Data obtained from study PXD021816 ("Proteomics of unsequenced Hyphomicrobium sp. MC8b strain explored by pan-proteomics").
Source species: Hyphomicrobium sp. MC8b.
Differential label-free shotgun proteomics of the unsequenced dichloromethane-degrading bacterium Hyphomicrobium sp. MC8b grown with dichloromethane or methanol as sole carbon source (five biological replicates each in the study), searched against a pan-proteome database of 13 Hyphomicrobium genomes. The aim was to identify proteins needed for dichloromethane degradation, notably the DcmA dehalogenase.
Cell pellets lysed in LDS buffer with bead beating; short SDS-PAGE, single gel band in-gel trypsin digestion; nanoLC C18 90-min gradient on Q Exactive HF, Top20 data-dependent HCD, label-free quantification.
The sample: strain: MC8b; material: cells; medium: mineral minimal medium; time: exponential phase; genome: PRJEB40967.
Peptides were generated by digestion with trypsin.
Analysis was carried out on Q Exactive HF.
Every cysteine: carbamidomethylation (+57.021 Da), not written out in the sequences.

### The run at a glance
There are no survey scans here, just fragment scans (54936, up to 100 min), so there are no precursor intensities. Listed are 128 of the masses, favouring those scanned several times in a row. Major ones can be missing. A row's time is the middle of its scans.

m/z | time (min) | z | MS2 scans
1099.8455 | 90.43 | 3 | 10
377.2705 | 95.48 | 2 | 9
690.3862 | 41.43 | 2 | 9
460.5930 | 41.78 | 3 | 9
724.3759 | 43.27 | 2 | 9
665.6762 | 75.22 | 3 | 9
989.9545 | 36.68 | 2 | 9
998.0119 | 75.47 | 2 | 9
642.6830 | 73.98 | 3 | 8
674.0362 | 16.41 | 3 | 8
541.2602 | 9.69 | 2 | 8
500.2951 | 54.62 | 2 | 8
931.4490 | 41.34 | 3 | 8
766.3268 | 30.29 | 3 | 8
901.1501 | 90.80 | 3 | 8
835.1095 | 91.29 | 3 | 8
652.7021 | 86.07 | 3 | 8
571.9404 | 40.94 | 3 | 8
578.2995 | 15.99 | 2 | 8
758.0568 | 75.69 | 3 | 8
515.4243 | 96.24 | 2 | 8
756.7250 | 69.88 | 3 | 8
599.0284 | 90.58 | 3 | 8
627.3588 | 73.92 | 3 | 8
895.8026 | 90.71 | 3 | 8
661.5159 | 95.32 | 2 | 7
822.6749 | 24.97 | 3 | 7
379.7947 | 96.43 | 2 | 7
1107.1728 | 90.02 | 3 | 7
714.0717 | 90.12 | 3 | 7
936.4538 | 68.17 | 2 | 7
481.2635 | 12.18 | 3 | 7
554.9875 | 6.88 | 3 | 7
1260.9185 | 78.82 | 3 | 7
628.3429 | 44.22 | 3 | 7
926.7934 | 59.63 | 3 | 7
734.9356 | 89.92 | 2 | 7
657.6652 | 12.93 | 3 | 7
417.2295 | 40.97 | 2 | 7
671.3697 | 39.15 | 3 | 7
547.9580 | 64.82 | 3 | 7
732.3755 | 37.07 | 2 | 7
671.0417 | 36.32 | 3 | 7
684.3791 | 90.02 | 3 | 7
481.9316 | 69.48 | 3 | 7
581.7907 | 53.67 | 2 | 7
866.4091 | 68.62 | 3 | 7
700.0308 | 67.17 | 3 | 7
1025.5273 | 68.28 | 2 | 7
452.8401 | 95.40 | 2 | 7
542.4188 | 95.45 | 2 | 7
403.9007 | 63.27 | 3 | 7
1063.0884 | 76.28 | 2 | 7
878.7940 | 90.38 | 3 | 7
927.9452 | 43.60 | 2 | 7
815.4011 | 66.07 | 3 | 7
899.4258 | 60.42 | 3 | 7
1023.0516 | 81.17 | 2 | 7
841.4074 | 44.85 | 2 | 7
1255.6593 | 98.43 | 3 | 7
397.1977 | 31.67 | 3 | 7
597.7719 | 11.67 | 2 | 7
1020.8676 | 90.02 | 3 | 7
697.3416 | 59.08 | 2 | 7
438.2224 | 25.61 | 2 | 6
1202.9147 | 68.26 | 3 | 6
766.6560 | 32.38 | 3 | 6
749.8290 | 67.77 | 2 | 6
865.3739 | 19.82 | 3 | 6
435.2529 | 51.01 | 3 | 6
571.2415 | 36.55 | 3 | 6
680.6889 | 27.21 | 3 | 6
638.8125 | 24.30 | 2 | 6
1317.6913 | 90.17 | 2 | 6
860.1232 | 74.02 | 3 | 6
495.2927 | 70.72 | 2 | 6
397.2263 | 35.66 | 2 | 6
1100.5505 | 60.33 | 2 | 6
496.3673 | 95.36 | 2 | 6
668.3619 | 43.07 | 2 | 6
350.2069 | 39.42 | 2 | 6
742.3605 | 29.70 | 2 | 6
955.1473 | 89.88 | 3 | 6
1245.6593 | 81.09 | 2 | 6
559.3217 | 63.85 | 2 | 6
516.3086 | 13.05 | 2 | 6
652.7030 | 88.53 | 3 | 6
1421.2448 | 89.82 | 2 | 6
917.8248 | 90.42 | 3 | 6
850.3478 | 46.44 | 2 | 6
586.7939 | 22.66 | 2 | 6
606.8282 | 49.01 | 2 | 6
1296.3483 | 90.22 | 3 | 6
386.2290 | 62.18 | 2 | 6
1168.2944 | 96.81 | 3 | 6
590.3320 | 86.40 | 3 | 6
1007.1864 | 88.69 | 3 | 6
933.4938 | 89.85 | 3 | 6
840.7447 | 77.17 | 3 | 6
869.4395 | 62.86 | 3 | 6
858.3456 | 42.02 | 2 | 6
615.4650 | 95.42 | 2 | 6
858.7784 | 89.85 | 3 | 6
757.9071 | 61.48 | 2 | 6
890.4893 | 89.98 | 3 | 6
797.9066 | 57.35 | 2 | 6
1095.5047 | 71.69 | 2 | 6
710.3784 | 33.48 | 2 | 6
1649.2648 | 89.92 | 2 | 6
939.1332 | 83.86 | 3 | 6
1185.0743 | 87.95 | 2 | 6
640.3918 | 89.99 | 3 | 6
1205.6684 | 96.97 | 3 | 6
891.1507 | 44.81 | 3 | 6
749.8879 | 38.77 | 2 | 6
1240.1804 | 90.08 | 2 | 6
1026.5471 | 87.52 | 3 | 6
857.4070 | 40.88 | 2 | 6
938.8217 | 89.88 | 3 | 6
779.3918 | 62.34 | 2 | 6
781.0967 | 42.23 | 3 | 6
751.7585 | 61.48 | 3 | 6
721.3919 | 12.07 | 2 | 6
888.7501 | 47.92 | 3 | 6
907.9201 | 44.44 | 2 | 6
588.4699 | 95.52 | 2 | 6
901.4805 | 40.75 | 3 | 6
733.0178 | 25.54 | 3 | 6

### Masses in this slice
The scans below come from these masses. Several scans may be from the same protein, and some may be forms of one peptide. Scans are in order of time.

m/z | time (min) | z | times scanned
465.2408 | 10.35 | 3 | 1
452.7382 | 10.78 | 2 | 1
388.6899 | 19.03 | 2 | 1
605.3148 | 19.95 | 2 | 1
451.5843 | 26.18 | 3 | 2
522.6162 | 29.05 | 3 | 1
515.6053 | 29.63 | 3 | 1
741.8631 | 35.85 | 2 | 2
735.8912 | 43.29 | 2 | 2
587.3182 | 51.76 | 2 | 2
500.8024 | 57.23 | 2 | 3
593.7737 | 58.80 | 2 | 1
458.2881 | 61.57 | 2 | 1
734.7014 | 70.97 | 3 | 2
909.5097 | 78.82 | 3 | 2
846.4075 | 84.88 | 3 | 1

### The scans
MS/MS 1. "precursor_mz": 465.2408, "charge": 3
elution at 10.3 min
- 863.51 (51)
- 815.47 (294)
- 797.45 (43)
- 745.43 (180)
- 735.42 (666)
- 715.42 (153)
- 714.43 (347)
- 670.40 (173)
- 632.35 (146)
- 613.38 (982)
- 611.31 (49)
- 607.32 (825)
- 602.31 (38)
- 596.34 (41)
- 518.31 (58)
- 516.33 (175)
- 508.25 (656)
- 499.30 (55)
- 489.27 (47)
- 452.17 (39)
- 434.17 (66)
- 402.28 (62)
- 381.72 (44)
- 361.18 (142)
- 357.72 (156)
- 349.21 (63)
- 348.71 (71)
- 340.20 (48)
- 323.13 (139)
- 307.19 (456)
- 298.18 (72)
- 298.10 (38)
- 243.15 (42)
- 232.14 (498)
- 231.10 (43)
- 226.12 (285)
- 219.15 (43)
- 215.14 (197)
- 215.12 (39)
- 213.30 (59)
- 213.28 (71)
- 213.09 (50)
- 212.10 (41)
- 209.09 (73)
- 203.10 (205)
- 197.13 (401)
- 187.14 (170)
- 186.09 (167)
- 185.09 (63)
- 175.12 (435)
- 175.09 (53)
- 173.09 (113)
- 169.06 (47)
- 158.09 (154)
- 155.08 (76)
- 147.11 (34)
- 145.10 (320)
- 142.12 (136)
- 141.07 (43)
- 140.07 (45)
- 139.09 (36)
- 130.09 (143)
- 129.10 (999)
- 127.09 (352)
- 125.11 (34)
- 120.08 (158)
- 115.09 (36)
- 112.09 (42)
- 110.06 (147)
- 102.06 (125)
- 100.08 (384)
Putative peptide: ATEDNKKVFEGR 99%
Labelled peaks:
y(1) +R 175.12
y(2) +G 232.14
y(3) +E 361.18
y(4) +F 508.25
y(5) +V 607.32
y(6) +K 735.42
y(7) +K 863.51
y(10)++ +EDN 611.31
b(2) +AT 173.09
y(1)-NH3 158.09
y(2)-NH3 215.12
y(10)-H2O++ 602.31
b(2)-H2O 155.08
a(2) 145.10
imm. E 102.06
imm. R-NH3 112.09
imm. F 120.08

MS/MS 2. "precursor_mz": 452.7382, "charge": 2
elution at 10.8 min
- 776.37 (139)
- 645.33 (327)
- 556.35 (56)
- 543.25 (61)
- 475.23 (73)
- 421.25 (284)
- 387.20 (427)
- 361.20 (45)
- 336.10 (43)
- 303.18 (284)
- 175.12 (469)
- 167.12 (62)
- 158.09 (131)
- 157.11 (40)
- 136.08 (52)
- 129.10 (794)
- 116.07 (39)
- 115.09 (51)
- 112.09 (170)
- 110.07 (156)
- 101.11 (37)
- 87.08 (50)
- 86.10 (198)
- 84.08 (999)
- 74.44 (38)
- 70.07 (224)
Putative peptide: KMGIGDGAR 99%
Labelled peaks:
y(1) +R 175.12
y(3) +GA 303.18
y(5) +GD 475.23
y(7) +GI 645.33
y(8) +M 776.37
y(1)-H2O 157.11
y(1)-NH3 158.09
a(1) 101.11
imm. K-NH3 84.08
imm. L/I 86.10
imm. R-NH3 112.09

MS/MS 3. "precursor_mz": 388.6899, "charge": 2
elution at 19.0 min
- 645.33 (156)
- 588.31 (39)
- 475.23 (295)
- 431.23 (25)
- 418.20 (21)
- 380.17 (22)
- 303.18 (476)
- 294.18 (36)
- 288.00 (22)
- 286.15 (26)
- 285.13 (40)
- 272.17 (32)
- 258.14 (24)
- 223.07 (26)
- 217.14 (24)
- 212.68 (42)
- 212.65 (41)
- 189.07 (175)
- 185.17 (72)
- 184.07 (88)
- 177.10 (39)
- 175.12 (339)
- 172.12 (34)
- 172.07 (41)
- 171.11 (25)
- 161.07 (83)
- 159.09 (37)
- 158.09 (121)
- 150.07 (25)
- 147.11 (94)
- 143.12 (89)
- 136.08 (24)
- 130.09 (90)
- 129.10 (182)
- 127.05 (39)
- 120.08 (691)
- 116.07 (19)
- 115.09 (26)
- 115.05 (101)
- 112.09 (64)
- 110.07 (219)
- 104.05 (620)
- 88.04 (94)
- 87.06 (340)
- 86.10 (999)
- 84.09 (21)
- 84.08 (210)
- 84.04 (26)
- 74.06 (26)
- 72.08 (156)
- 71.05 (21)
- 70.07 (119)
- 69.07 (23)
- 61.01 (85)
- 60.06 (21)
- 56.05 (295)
Compared with scan 2, the neutral mass is about 128.10 Da lighter. Recurring here: scan 2's y(1), y(3), y(5) and y(7).
Putative peptide: MGIGDGAR 95%
Labelled peaks:
y(1) +R 175.12
y(3) +GA 303.18
y(4) +D 418.20
y(5) +G 475.23
y(6) +I 588.31
y(7) +G 645.33
b(2) +MG 189.07
y(1)-NH3 158.09
y(3)-NH3 286.15
a(2) 161.07
internal-GI-CO 143.12
internal-GI 171.11
imm. L/I 86.10
imm. D 88.04
imm. M 104.05
imm. R-NH3 112.09

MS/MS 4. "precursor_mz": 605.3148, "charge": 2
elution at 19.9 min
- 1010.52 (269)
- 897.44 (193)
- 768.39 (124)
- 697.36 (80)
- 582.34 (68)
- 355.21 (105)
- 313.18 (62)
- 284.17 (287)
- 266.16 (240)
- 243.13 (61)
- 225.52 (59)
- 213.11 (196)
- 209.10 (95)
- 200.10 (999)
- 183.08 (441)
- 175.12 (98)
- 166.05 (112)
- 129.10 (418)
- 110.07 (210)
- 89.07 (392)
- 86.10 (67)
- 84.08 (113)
Putative peptide: AQLEADNLAHK 99%
Labelled peaks:
y(2) +HK 284.17
y(3) +A 355.21
y(5) +NL 582.34
y(6) +D 697.36
y(7) +A 768.39
y(8) +E 897.44
y(9) +L 1010.52
b(2) +AQ 200.10
b(3) +L 313.18
y(1)-H2O 129.10
y(2)-H2O 266.16
b(2)-NH3 183.08
internal-AH 209.10
internal-LE 243.13
imm. K-NH3 84.08
imm. L/I 86.10
imm. H 110.07

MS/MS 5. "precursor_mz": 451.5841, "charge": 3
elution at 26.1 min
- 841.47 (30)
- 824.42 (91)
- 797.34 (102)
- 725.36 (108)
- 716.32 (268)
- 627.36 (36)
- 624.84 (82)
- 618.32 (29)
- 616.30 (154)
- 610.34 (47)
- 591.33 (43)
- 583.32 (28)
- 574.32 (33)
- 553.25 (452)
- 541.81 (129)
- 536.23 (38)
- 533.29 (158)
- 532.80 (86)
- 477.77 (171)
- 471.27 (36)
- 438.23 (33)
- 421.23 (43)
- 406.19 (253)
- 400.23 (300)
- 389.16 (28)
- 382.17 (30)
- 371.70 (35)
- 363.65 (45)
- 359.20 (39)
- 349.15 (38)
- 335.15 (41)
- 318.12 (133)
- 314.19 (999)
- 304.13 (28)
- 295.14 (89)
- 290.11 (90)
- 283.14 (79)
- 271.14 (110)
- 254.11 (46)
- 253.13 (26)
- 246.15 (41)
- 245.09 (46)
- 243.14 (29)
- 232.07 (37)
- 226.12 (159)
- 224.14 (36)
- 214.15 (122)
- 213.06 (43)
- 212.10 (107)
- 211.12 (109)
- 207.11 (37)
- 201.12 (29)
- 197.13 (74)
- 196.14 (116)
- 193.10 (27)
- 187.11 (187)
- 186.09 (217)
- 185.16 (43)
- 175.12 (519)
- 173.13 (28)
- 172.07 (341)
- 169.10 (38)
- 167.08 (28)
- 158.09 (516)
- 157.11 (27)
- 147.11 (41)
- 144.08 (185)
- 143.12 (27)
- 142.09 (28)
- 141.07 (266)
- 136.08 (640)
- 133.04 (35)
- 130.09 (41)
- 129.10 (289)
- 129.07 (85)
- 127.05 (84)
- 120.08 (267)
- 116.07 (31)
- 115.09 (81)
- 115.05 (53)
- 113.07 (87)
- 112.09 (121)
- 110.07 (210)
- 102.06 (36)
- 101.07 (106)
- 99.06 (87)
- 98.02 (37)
Putative peptide: NGVQLVDARPAGR 98%
Labelled peaks:
y(1) +R 175.12
y(4) +PAG 400.23
y(6) +AR 627.36
y(6)++ 314.19
y(7)++ +D 371.70
y(8) +V 841.47
y(8)++ 421.23
y(9)++ +L 477.77
y(10)++ +Q 541.81
y(11)++ +V 591.33
b(2) +NG 172.07
b(3) +V 271.14
y(1)-H2O 157.11
y(1)-NH3 158.09
y(6)-NH3 610.34
y(7)-NH3 725.36
y(10)-H2O++ 532.80
y(10)-NH3++ 533.29
b(3)-H2O 253.13
b(3)-NH3 254.11
b(4)-NH3 382.17
a(2) 144.08
a(3) 243.14
internal-PAG 226.12
imm. Q 101.07
imm. R-NH3 112.09

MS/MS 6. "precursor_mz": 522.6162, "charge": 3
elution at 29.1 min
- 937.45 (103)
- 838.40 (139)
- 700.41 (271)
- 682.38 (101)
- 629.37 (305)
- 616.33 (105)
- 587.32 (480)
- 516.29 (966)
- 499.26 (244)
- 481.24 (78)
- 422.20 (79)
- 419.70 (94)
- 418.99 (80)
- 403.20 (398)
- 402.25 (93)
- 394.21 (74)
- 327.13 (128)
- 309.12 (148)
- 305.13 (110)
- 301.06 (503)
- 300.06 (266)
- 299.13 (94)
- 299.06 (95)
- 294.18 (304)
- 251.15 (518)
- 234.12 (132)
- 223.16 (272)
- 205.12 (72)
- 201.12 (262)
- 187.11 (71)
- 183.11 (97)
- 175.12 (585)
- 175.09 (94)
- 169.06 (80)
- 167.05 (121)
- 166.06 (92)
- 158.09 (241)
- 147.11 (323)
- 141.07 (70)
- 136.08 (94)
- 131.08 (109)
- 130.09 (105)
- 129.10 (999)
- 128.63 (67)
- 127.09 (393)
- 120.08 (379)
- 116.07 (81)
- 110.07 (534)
Putative peptide: AMGHRDVAVLNGGLR 90%
Labelled peaks:
y(1) +R 175.12
y(4) +GGL 402.25
y(5) +N 516.29
y(6) +L 629.37
y(13)++ 682.38
b(8) 838.40
b(8)++ 419.70
b(9) +V 937.45
y(1)-NH3 158.09
y(5)-NH3 499.26
a(2) 175.09
imm. H 110.07

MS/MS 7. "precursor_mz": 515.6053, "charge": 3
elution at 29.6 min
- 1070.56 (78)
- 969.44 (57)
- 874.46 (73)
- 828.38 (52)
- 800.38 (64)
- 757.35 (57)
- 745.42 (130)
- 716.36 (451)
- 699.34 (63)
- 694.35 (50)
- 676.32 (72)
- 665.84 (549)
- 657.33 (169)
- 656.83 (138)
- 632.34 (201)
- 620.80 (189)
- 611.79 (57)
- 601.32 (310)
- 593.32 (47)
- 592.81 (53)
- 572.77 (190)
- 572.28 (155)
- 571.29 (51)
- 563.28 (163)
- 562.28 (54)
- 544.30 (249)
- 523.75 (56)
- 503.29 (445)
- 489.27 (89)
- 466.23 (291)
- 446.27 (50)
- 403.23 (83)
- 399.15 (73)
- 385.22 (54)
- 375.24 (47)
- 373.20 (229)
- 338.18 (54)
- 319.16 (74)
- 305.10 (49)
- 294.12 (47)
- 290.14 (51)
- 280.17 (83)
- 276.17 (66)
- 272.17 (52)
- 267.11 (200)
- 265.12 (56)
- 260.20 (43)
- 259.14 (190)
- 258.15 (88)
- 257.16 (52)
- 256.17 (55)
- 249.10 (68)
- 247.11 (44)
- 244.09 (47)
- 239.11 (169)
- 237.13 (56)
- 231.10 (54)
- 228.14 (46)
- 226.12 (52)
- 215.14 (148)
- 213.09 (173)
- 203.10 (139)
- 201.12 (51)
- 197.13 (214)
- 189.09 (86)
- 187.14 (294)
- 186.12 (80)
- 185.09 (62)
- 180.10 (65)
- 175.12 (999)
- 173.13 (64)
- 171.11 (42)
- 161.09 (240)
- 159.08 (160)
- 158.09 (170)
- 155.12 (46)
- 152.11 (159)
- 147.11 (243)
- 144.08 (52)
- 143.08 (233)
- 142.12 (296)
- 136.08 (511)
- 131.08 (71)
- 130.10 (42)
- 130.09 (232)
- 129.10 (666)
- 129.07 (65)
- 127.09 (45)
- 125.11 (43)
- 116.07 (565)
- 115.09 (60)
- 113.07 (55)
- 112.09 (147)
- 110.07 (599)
Putative peptide: LTENGRELEGAVTR 99%
Labelled peaks:
y(1) +R 175.12
y(2) +T 276.17
y(3) +V 375.24
y(4) +A 446.27
y(5) +G 503.29
y(6) +E 632.34
y(7) +L 745.42
y(8) +E 874.46
y(10)++ +GR 544.30
y(11)++ +N 601.32
y(12)++ +E 665.84
y(13)++ +T 716.36
b(2) +LT 215.14
b(7) 800.38
y(1)-NH3 158.09
y(2)-NH3 259.14
y(10)-NH3 1070.56
y(11)-NH3++ 592.81
y(12)-H2O++ 656.83
y(12)-NH3++ 657.33
b(2)-H2O 197.13
a(2) 187.14
internal-GAV 228.14
imm. R-NH3 112.09

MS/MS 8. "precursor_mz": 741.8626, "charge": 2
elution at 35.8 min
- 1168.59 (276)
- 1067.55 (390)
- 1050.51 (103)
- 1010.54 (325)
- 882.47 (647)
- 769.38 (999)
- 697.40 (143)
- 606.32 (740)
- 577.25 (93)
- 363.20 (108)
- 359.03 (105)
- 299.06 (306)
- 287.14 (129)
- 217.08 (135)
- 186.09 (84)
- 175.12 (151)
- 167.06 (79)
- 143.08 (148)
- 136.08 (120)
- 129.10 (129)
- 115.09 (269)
Putative peptide: AAGDTGQLYGSVSTR 99%
Labelled peaks:
y(1) +R 175.12
y(3) +ST 363.20
y(6) +GSV 606.32
y(7) +Y 769.38
y(8) +L 882.47
y(9) +Q 1010.54
y(10) +G 1067.55
y(11) +T 1168.59
b(2) +AA 143.08
y(10)-NH3 1050.51
a(2) 115.09
internal-GQ 186.09
internal-DT 217.08
internal-TGQ 287.14
imm. Y 136.08

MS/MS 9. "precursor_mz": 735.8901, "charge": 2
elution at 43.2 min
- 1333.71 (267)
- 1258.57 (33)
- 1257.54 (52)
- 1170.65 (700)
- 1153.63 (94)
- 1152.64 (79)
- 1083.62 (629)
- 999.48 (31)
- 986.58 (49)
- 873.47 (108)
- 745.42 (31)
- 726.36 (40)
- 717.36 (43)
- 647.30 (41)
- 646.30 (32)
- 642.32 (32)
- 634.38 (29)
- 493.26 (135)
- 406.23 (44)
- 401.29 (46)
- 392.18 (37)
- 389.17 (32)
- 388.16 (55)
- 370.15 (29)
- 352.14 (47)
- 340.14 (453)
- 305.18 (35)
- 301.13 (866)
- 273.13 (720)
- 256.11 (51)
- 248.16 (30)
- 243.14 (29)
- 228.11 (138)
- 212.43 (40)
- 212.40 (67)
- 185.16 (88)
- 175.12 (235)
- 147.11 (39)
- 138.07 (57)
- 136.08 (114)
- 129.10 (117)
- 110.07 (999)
Putative peptide: HYSPLQNTEIIR 99%
Labelled peaks:
y(1) +R 175.12
y(3) +II 401.29
y(6) +NTE 745.42
y(7) +Q 873.47
y(8) +L 986.58
y(9) +P 1083.62
y(10) +S 1170.65
y(11) +Y 1333.71
b(2) +HY 301.13
b(3) +S 388.16
b(6) +PLQ 726.36
y(10)-H2O 1152.64
y(10)-NH3 1153.63
b(3)-H2O 370.15
a(2) 273.13
internal-EI 243.14
imm. H 110.07
imm. Y 136.08

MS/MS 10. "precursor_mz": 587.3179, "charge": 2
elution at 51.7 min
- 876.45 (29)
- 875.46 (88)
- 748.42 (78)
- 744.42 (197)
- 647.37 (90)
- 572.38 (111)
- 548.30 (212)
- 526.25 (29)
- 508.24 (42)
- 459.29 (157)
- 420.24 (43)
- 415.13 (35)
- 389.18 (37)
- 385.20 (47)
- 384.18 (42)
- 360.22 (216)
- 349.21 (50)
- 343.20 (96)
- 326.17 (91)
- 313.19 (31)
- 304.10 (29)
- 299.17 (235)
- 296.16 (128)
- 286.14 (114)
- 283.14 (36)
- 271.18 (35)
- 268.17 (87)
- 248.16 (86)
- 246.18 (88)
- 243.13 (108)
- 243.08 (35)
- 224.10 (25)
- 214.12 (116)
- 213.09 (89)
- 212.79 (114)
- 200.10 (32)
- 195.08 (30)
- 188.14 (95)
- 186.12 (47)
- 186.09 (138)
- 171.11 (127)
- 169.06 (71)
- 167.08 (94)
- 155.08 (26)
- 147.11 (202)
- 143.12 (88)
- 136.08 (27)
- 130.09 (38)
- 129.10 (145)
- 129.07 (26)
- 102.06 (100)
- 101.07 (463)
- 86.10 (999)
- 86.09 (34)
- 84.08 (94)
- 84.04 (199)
Putative peptide: LGQMGDIVNVK 99%
Labelled peaks:
y(1) +K 147.11
y(2) +V 246.18
y(3) +N 360.22
y(4) +V 459.29
y(5) +I 572.38
y(7) +GD 744.42
y(8) +M 875.46
b(2) +LG 171.11
b(3) +Q 299.17
y(1)-H2O 129.10
y(1)-NH3 130.09
y(3)-NH3 343.20
a(2) 143.12
a(3) 271.18
internal-GQ 186.09
internal-VN-CO 186.12
internal-VN 214.12
internal-GDI 286.14
internal-MGD 304.10
internal-VNV 313.19
internal-GDIV 385.20
imm. Q-NH3 84.04
imm. K-NH3 84.08
imm. L/I 86.10
imm. Q 101.07

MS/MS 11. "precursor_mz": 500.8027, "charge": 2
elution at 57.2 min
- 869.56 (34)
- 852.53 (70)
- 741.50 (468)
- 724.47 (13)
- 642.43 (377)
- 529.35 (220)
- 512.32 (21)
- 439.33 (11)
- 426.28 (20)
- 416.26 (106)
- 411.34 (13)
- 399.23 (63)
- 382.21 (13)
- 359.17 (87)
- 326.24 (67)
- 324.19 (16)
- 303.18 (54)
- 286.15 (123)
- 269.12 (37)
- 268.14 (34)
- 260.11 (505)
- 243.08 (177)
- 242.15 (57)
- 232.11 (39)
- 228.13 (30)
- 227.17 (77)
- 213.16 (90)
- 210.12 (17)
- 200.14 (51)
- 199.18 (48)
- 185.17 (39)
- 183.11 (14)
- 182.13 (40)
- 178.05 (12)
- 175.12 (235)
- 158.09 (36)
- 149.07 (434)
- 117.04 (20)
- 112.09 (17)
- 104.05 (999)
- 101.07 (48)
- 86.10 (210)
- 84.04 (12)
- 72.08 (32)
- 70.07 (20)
Putative peptide: MQVILLQR 99%
Labelled peaks:
y(1) +R 175.12
y(2) +Q 303.18
y(3) +L 416.26
y(4) +L 529.35
y(5) +I 642.43
y(6) +V 741.50
y(7) +Q 869.56
b(2) +MQ 260.11
b(3) +V 359.17
y(1)-NH3 158.09
y(2)-NH3 286.15
y(3)-NH3 399.23
y(4)-NH3 512.32
y(6)-NH3 724.47
y(7)-NH3 852.53
b(2)-NH3 243.08
a(2) 232.11
internal-VI-CO 185.17
internal-IL-CO 199.18
internal-QV-CO 200.14
internal-VI 213.16
internal-IL 227.17
internal-QV 228.13
internal-LQ 242.15
internal-VIL 326.24
internal-VILL 439.33
imm. V 72.08
imm. Q-NH3 84.04
imm. L/I 86.10
imm. Q 101.07
imm. M 104.05
imm. R-NH3 112.09

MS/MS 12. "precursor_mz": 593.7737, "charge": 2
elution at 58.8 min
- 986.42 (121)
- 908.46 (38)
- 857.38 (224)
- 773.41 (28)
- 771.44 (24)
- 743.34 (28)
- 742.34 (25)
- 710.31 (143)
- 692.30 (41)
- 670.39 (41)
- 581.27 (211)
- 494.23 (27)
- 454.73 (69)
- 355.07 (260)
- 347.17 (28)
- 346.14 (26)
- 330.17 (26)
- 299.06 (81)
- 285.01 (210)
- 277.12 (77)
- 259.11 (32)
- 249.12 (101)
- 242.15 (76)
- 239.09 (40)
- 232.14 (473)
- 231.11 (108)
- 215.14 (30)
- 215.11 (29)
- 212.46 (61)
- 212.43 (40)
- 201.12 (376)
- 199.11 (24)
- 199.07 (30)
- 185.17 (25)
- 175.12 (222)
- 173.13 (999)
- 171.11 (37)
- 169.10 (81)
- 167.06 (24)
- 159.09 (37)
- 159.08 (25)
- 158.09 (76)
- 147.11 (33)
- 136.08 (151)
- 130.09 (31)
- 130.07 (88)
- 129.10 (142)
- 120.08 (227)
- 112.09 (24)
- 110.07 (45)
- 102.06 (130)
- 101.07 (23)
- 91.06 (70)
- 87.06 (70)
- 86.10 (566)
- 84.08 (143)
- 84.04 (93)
Putative peptide: SLEFESFDGR 99%
Labelled peaks:
y(1) +R 175.12
y(2) +G 232.14
y(3) +D 347.17
y(4) +F 494.23
y(5) +S 581.27
y(6) +E 710.31
y(7) +F 857.38
y(8) +E 986.42
b(2) +SL 201.12
b(3) +E 330.17
y(1)-NH3 158.09
y(2)-NH3 215.11
y(6)-H2O 692.30
a(2) 173.13
internal-EF-CO 249.12
internal-EF-H2O 259.11
internal-EF 277.12
imm. E-H2O 84.04
imm. L/I 86.10
imm. E 102.06
imm. R-NH3 112.09
imm. F 120.08

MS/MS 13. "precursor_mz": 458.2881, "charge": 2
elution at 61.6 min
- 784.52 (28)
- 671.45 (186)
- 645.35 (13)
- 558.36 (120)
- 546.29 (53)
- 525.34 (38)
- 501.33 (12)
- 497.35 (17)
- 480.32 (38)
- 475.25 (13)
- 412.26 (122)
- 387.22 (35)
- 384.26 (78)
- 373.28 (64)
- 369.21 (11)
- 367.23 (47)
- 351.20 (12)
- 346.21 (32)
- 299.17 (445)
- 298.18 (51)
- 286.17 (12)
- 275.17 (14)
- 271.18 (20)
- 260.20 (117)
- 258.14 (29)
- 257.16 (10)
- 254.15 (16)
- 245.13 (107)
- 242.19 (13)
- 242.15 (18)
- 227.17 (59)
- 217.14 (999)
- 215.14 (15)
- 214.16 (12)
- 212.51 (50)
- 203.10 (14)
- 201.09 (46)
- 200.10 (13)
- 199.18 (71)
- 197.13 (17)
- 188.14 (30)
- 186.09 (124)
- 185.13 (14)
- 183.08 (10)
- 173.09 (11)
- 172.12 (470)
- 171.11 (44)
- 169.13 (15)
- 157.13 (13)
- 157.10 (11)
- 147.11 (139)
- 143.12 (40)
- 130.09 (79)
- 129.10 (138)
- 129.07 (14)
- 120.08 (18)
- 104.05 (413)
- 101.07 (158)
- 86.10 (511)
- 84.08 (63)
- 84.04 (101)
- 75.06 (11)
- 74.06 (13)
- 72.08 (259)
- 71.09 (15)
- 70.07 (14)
Putative peptide: MIIGQILK 99%
Labelled peaks:
y(1) +K 147.11
y(2) +L 260.20
y(3) +I 373.28
y(4) +Q 501.33
y(5) +G 558.36
y(6) +I 671.45
y(7) +I 784.52
b(2) +MI 245.13
y(1)-H2O 129.10
y(1)-NH3 130.09
y(2)-H2O 242.19
y(7)-NH3++ 384.26
a(2) 217.14
internal-IG-CO 143.12
internal-IG 171.11
internal-GQ 186.09
internal-II-CO 199.18
internal-QI-CO 214.16
internal-II 227.17
internal-QI 242.15
internal-IGQ 299.17
internal-IIGQ 412.26
imm. Q-NH3 84.04
imm. K-NH3 84.08
imm. L/I 86.10
imm. Q 101.07
imm. M 104.05
Probably mixed in: TTLALQVVAEAQK, charge 3, m/z 457.93; its peaks: b(2) 203.10, y(2) 275.17, y(3) 346.21, b(4) 387.22, y(4) 475.25, y(5) 546.29, y(6) 645.35

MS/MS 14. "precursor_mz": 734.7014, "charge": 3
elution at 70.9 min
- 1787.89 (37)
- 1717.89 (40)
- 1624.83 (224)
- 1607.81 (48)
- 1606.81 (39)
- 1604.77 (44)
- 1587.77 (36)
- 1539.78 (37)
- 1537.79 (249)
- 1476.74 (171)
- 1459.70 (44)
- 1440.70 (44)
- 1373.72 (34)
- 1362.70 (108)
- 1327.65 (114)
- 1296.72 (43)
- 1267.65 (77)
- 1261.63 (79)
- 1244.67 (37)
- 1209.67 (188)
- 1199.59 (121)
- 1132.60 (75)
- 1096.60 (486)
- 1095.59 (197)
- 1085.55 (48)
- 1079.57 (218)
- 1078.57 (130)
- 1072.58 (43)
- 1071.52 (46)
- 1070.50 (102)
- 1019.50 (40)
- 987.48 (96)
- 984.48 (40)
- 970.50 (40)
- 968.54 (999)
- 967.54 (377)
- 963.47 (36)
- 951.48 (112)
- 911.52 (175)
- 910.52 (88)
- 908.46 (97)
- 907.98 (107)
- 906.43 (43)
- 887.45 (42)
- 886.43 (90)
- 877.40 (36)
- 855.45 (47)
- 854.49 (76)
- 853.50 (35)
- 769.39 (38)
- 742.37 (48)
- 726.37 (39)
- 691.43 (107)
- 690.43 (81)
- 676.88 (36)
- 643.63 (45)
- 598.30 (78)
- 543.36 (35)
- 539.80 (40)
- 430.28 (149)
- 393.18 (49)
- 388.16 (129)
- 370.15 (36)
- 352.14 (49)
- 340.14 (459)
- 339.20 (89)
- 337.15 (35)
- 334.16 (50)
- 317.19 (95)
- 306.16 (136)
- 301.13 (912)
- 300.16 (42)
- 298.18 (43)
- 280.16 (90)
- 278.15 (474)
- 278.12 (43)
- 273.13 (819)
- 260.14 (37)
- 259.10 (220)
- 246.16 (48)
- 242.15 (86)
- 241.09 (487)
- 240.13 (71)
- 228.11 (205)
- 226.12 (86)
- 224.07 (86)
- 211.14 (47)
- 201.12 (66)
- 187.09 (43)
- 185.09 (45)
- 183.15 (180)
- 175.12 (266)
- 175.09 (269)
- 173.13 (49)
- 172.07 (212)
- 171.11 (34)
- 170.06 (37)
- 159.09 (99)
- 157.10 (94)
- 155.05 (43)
Putative peptide: no reliable match

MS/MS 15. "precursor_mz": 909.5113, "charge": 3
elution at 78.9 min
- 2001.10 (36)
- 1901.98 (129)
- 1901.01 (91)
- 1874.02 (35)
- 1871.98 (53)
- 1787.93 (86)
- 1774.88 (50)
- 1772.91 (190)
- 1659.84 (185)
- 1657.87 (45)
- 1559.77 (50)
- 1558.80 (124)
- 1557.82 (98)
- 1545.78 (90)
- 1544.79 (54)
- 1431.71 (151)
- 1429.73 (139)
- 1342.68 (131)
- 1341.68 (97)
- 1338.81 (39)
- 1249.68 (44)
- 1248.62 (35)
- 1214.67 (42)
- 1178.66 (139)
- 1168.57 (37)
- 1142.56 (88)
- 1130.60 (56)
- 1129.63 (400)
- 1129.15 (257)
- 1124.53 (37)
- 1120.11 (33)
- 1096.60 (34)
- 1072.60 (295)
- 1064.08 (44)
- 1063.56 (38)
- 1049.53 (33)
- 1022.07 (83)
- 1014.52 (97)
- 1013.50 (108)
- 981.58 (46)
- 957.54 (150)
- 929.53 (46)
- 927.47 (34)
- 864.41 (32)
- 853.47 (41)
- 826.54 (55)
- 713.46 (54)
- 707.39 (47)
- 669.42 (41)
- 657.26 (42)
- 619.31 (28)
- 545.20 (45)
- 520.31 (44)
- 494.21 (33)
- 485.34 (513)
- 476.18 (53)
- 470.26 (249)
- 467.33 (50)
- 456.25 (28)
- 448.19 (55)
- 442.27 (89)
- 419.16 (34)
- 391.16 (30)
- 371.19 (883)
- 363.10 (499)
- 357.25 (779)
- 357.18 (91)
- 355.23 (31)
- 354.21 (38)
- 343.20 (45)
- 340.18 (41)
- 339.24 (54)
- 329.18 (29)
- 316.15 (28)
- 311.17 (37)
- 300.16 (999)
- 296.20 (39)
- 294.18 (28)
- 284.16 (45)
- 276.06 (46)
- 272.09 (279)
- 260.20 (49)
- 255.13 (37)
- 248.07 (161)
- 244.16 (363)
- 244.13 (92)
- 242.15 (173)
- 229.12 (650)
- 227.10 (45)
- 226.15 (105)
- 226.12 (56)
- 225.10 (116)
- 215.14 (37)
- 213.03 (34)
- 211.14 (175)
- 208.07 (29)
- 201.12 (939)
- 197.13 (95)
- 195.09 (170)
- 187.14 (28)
Putative peptide: not identified

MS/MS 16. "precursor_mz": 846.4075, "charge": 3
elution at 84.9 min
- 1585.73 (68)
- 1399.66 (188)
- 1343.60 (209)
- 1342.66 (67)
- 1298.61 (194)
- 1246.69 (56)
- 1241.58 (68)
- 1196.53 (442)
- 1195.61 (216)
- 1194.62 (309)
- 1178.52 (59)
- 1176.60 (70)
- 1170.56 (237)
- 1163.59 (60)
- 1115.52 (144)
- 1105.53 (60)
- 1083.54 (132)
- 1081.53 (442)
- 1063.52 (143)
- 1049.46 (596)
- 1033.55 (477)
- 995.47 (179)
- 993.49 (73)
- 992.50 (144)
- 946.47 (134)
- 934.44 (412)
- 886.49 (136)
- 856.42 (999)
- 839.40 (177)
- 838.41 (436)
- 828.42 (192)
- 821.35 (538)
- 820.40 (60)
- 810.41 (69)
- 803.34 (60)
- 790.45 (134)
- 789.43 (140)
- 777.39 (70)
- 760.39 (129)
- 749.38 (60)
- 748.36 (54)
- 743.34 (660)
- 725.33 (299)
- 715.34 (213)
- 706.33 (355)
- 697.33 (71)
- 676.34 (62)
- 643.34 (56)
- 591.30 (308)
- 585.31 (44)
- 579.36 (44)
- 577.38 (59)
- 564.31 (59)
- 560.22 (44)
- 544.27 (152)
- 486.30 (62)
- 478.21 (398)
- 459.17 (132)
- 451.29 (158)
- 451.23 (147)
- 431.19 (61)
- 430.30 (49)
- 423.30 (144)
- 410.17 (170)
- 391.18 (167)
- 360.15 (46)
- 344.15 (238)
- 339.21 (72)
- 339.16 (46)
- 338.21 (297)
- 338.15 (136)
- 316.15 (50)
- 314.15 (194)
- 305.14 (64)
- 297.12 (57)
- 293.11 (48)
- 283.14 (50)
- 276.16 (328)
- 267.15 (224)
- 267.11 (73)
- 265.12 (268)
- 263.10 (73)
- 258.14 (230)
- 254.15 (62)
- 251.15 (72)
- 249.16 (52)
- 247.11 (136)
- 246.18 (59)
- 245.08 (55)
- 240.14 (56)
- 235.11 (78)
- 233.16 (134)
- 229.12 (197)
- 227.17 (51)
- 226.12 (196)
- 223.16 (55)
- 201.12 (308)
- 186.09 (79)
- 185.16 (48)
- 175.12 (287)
Putative peptide: EYLAEHIPGALFFDIDDLSDEK 99%
Labelled peaks:
y(2) +EK 276.16
y(3) +D 391.18
y(4) +S 478.21
y(5) +L 591.30
y(6) +D 706.33
y(7) +D 821.35
y(8) +I 934.44
y(9) +D 1049.46
y(10) +F 1196.53
y(11) +F 1343.60
b(2) +EY 293.11
b(6) 743.34
b(7) +I 856.42
b(10) +PGA 1081.53
b(11) +L 1194.62
y(2)-H2O 258.14
y(7)-H2O 803.34
y(10)-H2O 1178.52
b(6)-H2O 725.33
b(7)-H2O 838.41
b(10)-H2O 1063.52
b(11)-H2O 1176.60
a(2) 265.12
a(6) 715.34
a(7) 828.42
internal-LS 201.12
internal-HI-CO 223.16
internal-PGA 226.12
internal-DI 229.12
internal-FD-CO 235.11
internal-DE 245.08
internal-HI 251.15
internal-FD 263.10
internal-EH 267.11
internal-DLS 316.15
internal-AEH 338.15
internal-IPGA 339.21
internal-DID 344.15
internal-FFD 410.17
internal-LAEH 451.23
internal-DIDD 459.17

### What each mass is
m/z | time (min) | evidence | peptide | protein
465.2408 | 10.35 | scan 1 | ATEDNKKVFEGR | a variant or close relative of rplI
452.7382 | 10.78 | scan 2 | KMGIGDGAR | Sulfurtransferase (A0A1I7NGG5)
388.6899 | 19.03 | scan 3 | MGIGDGAR | Sulfurtransferase (A0A1I7NGG5)
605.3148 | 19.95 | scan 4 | AQLEADNLAHK | rplI
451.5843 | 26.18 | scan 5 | NGVQLVDARPAGR | Sulfurtransferase (A0A1I7NGG5)
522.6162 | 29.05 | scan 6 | AMGHRDVAVLNGGLR | Sulfurtransferase (A0A1I7NGG5)
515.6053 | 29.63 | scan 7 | LTENGRELEGAVTR | dnaA
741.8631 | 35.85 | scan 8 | AAGDTGQLYGSVSTR | rplI
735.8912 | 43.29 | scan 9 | HYSPLQNTEIIR | Sulfurtransferase (A0A1I7NGG5)
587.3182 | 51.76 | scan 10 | LGQMGDIVNVK | rplI
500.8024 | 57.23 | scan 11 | MQVILLQR | rplI
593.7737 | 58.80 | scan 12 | SLEFESFDGR | dnaA
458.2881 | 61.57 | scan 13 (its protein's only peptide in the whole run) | MIIGQILK | CBS domain-containing protein (A0A1I7NWJ6) (rests on one peptide)
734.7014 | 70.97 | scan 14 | unknown | -
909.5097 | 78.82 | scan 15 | unknown | -
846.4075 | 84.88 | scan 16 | EYLAEHIPGALFFDIDDLSDEK | Sulfurtransferase (A0A1I7NGG5)

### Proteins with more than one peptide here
- Scans 1, 4, 8, 10 and 11: 5 peptides of Large ribosomal subunit protein bL9 (rplI, A0A1I7NWD2, Hyphomicrobium facile) or of its close relatives.
- Scans 2, 3, 5, 6, 9 and 16: 6 peptides of Sulfurtransferase (SAMN04488557_2105, A0A1I7NGG5, Hyphomicrobium facile). These scans cover residues 61-82, 101-109, 130-144, 165-176 and 188-200 of its 305 residues.
- Scans 7 and 12: 2 peptides of Chromosomal replication initiator protein DnaA (dnaA, A0A1I7MTF6, Hyphomicrobium facile). These scans cover residues 51-60 and 367-380 of its 506 residues.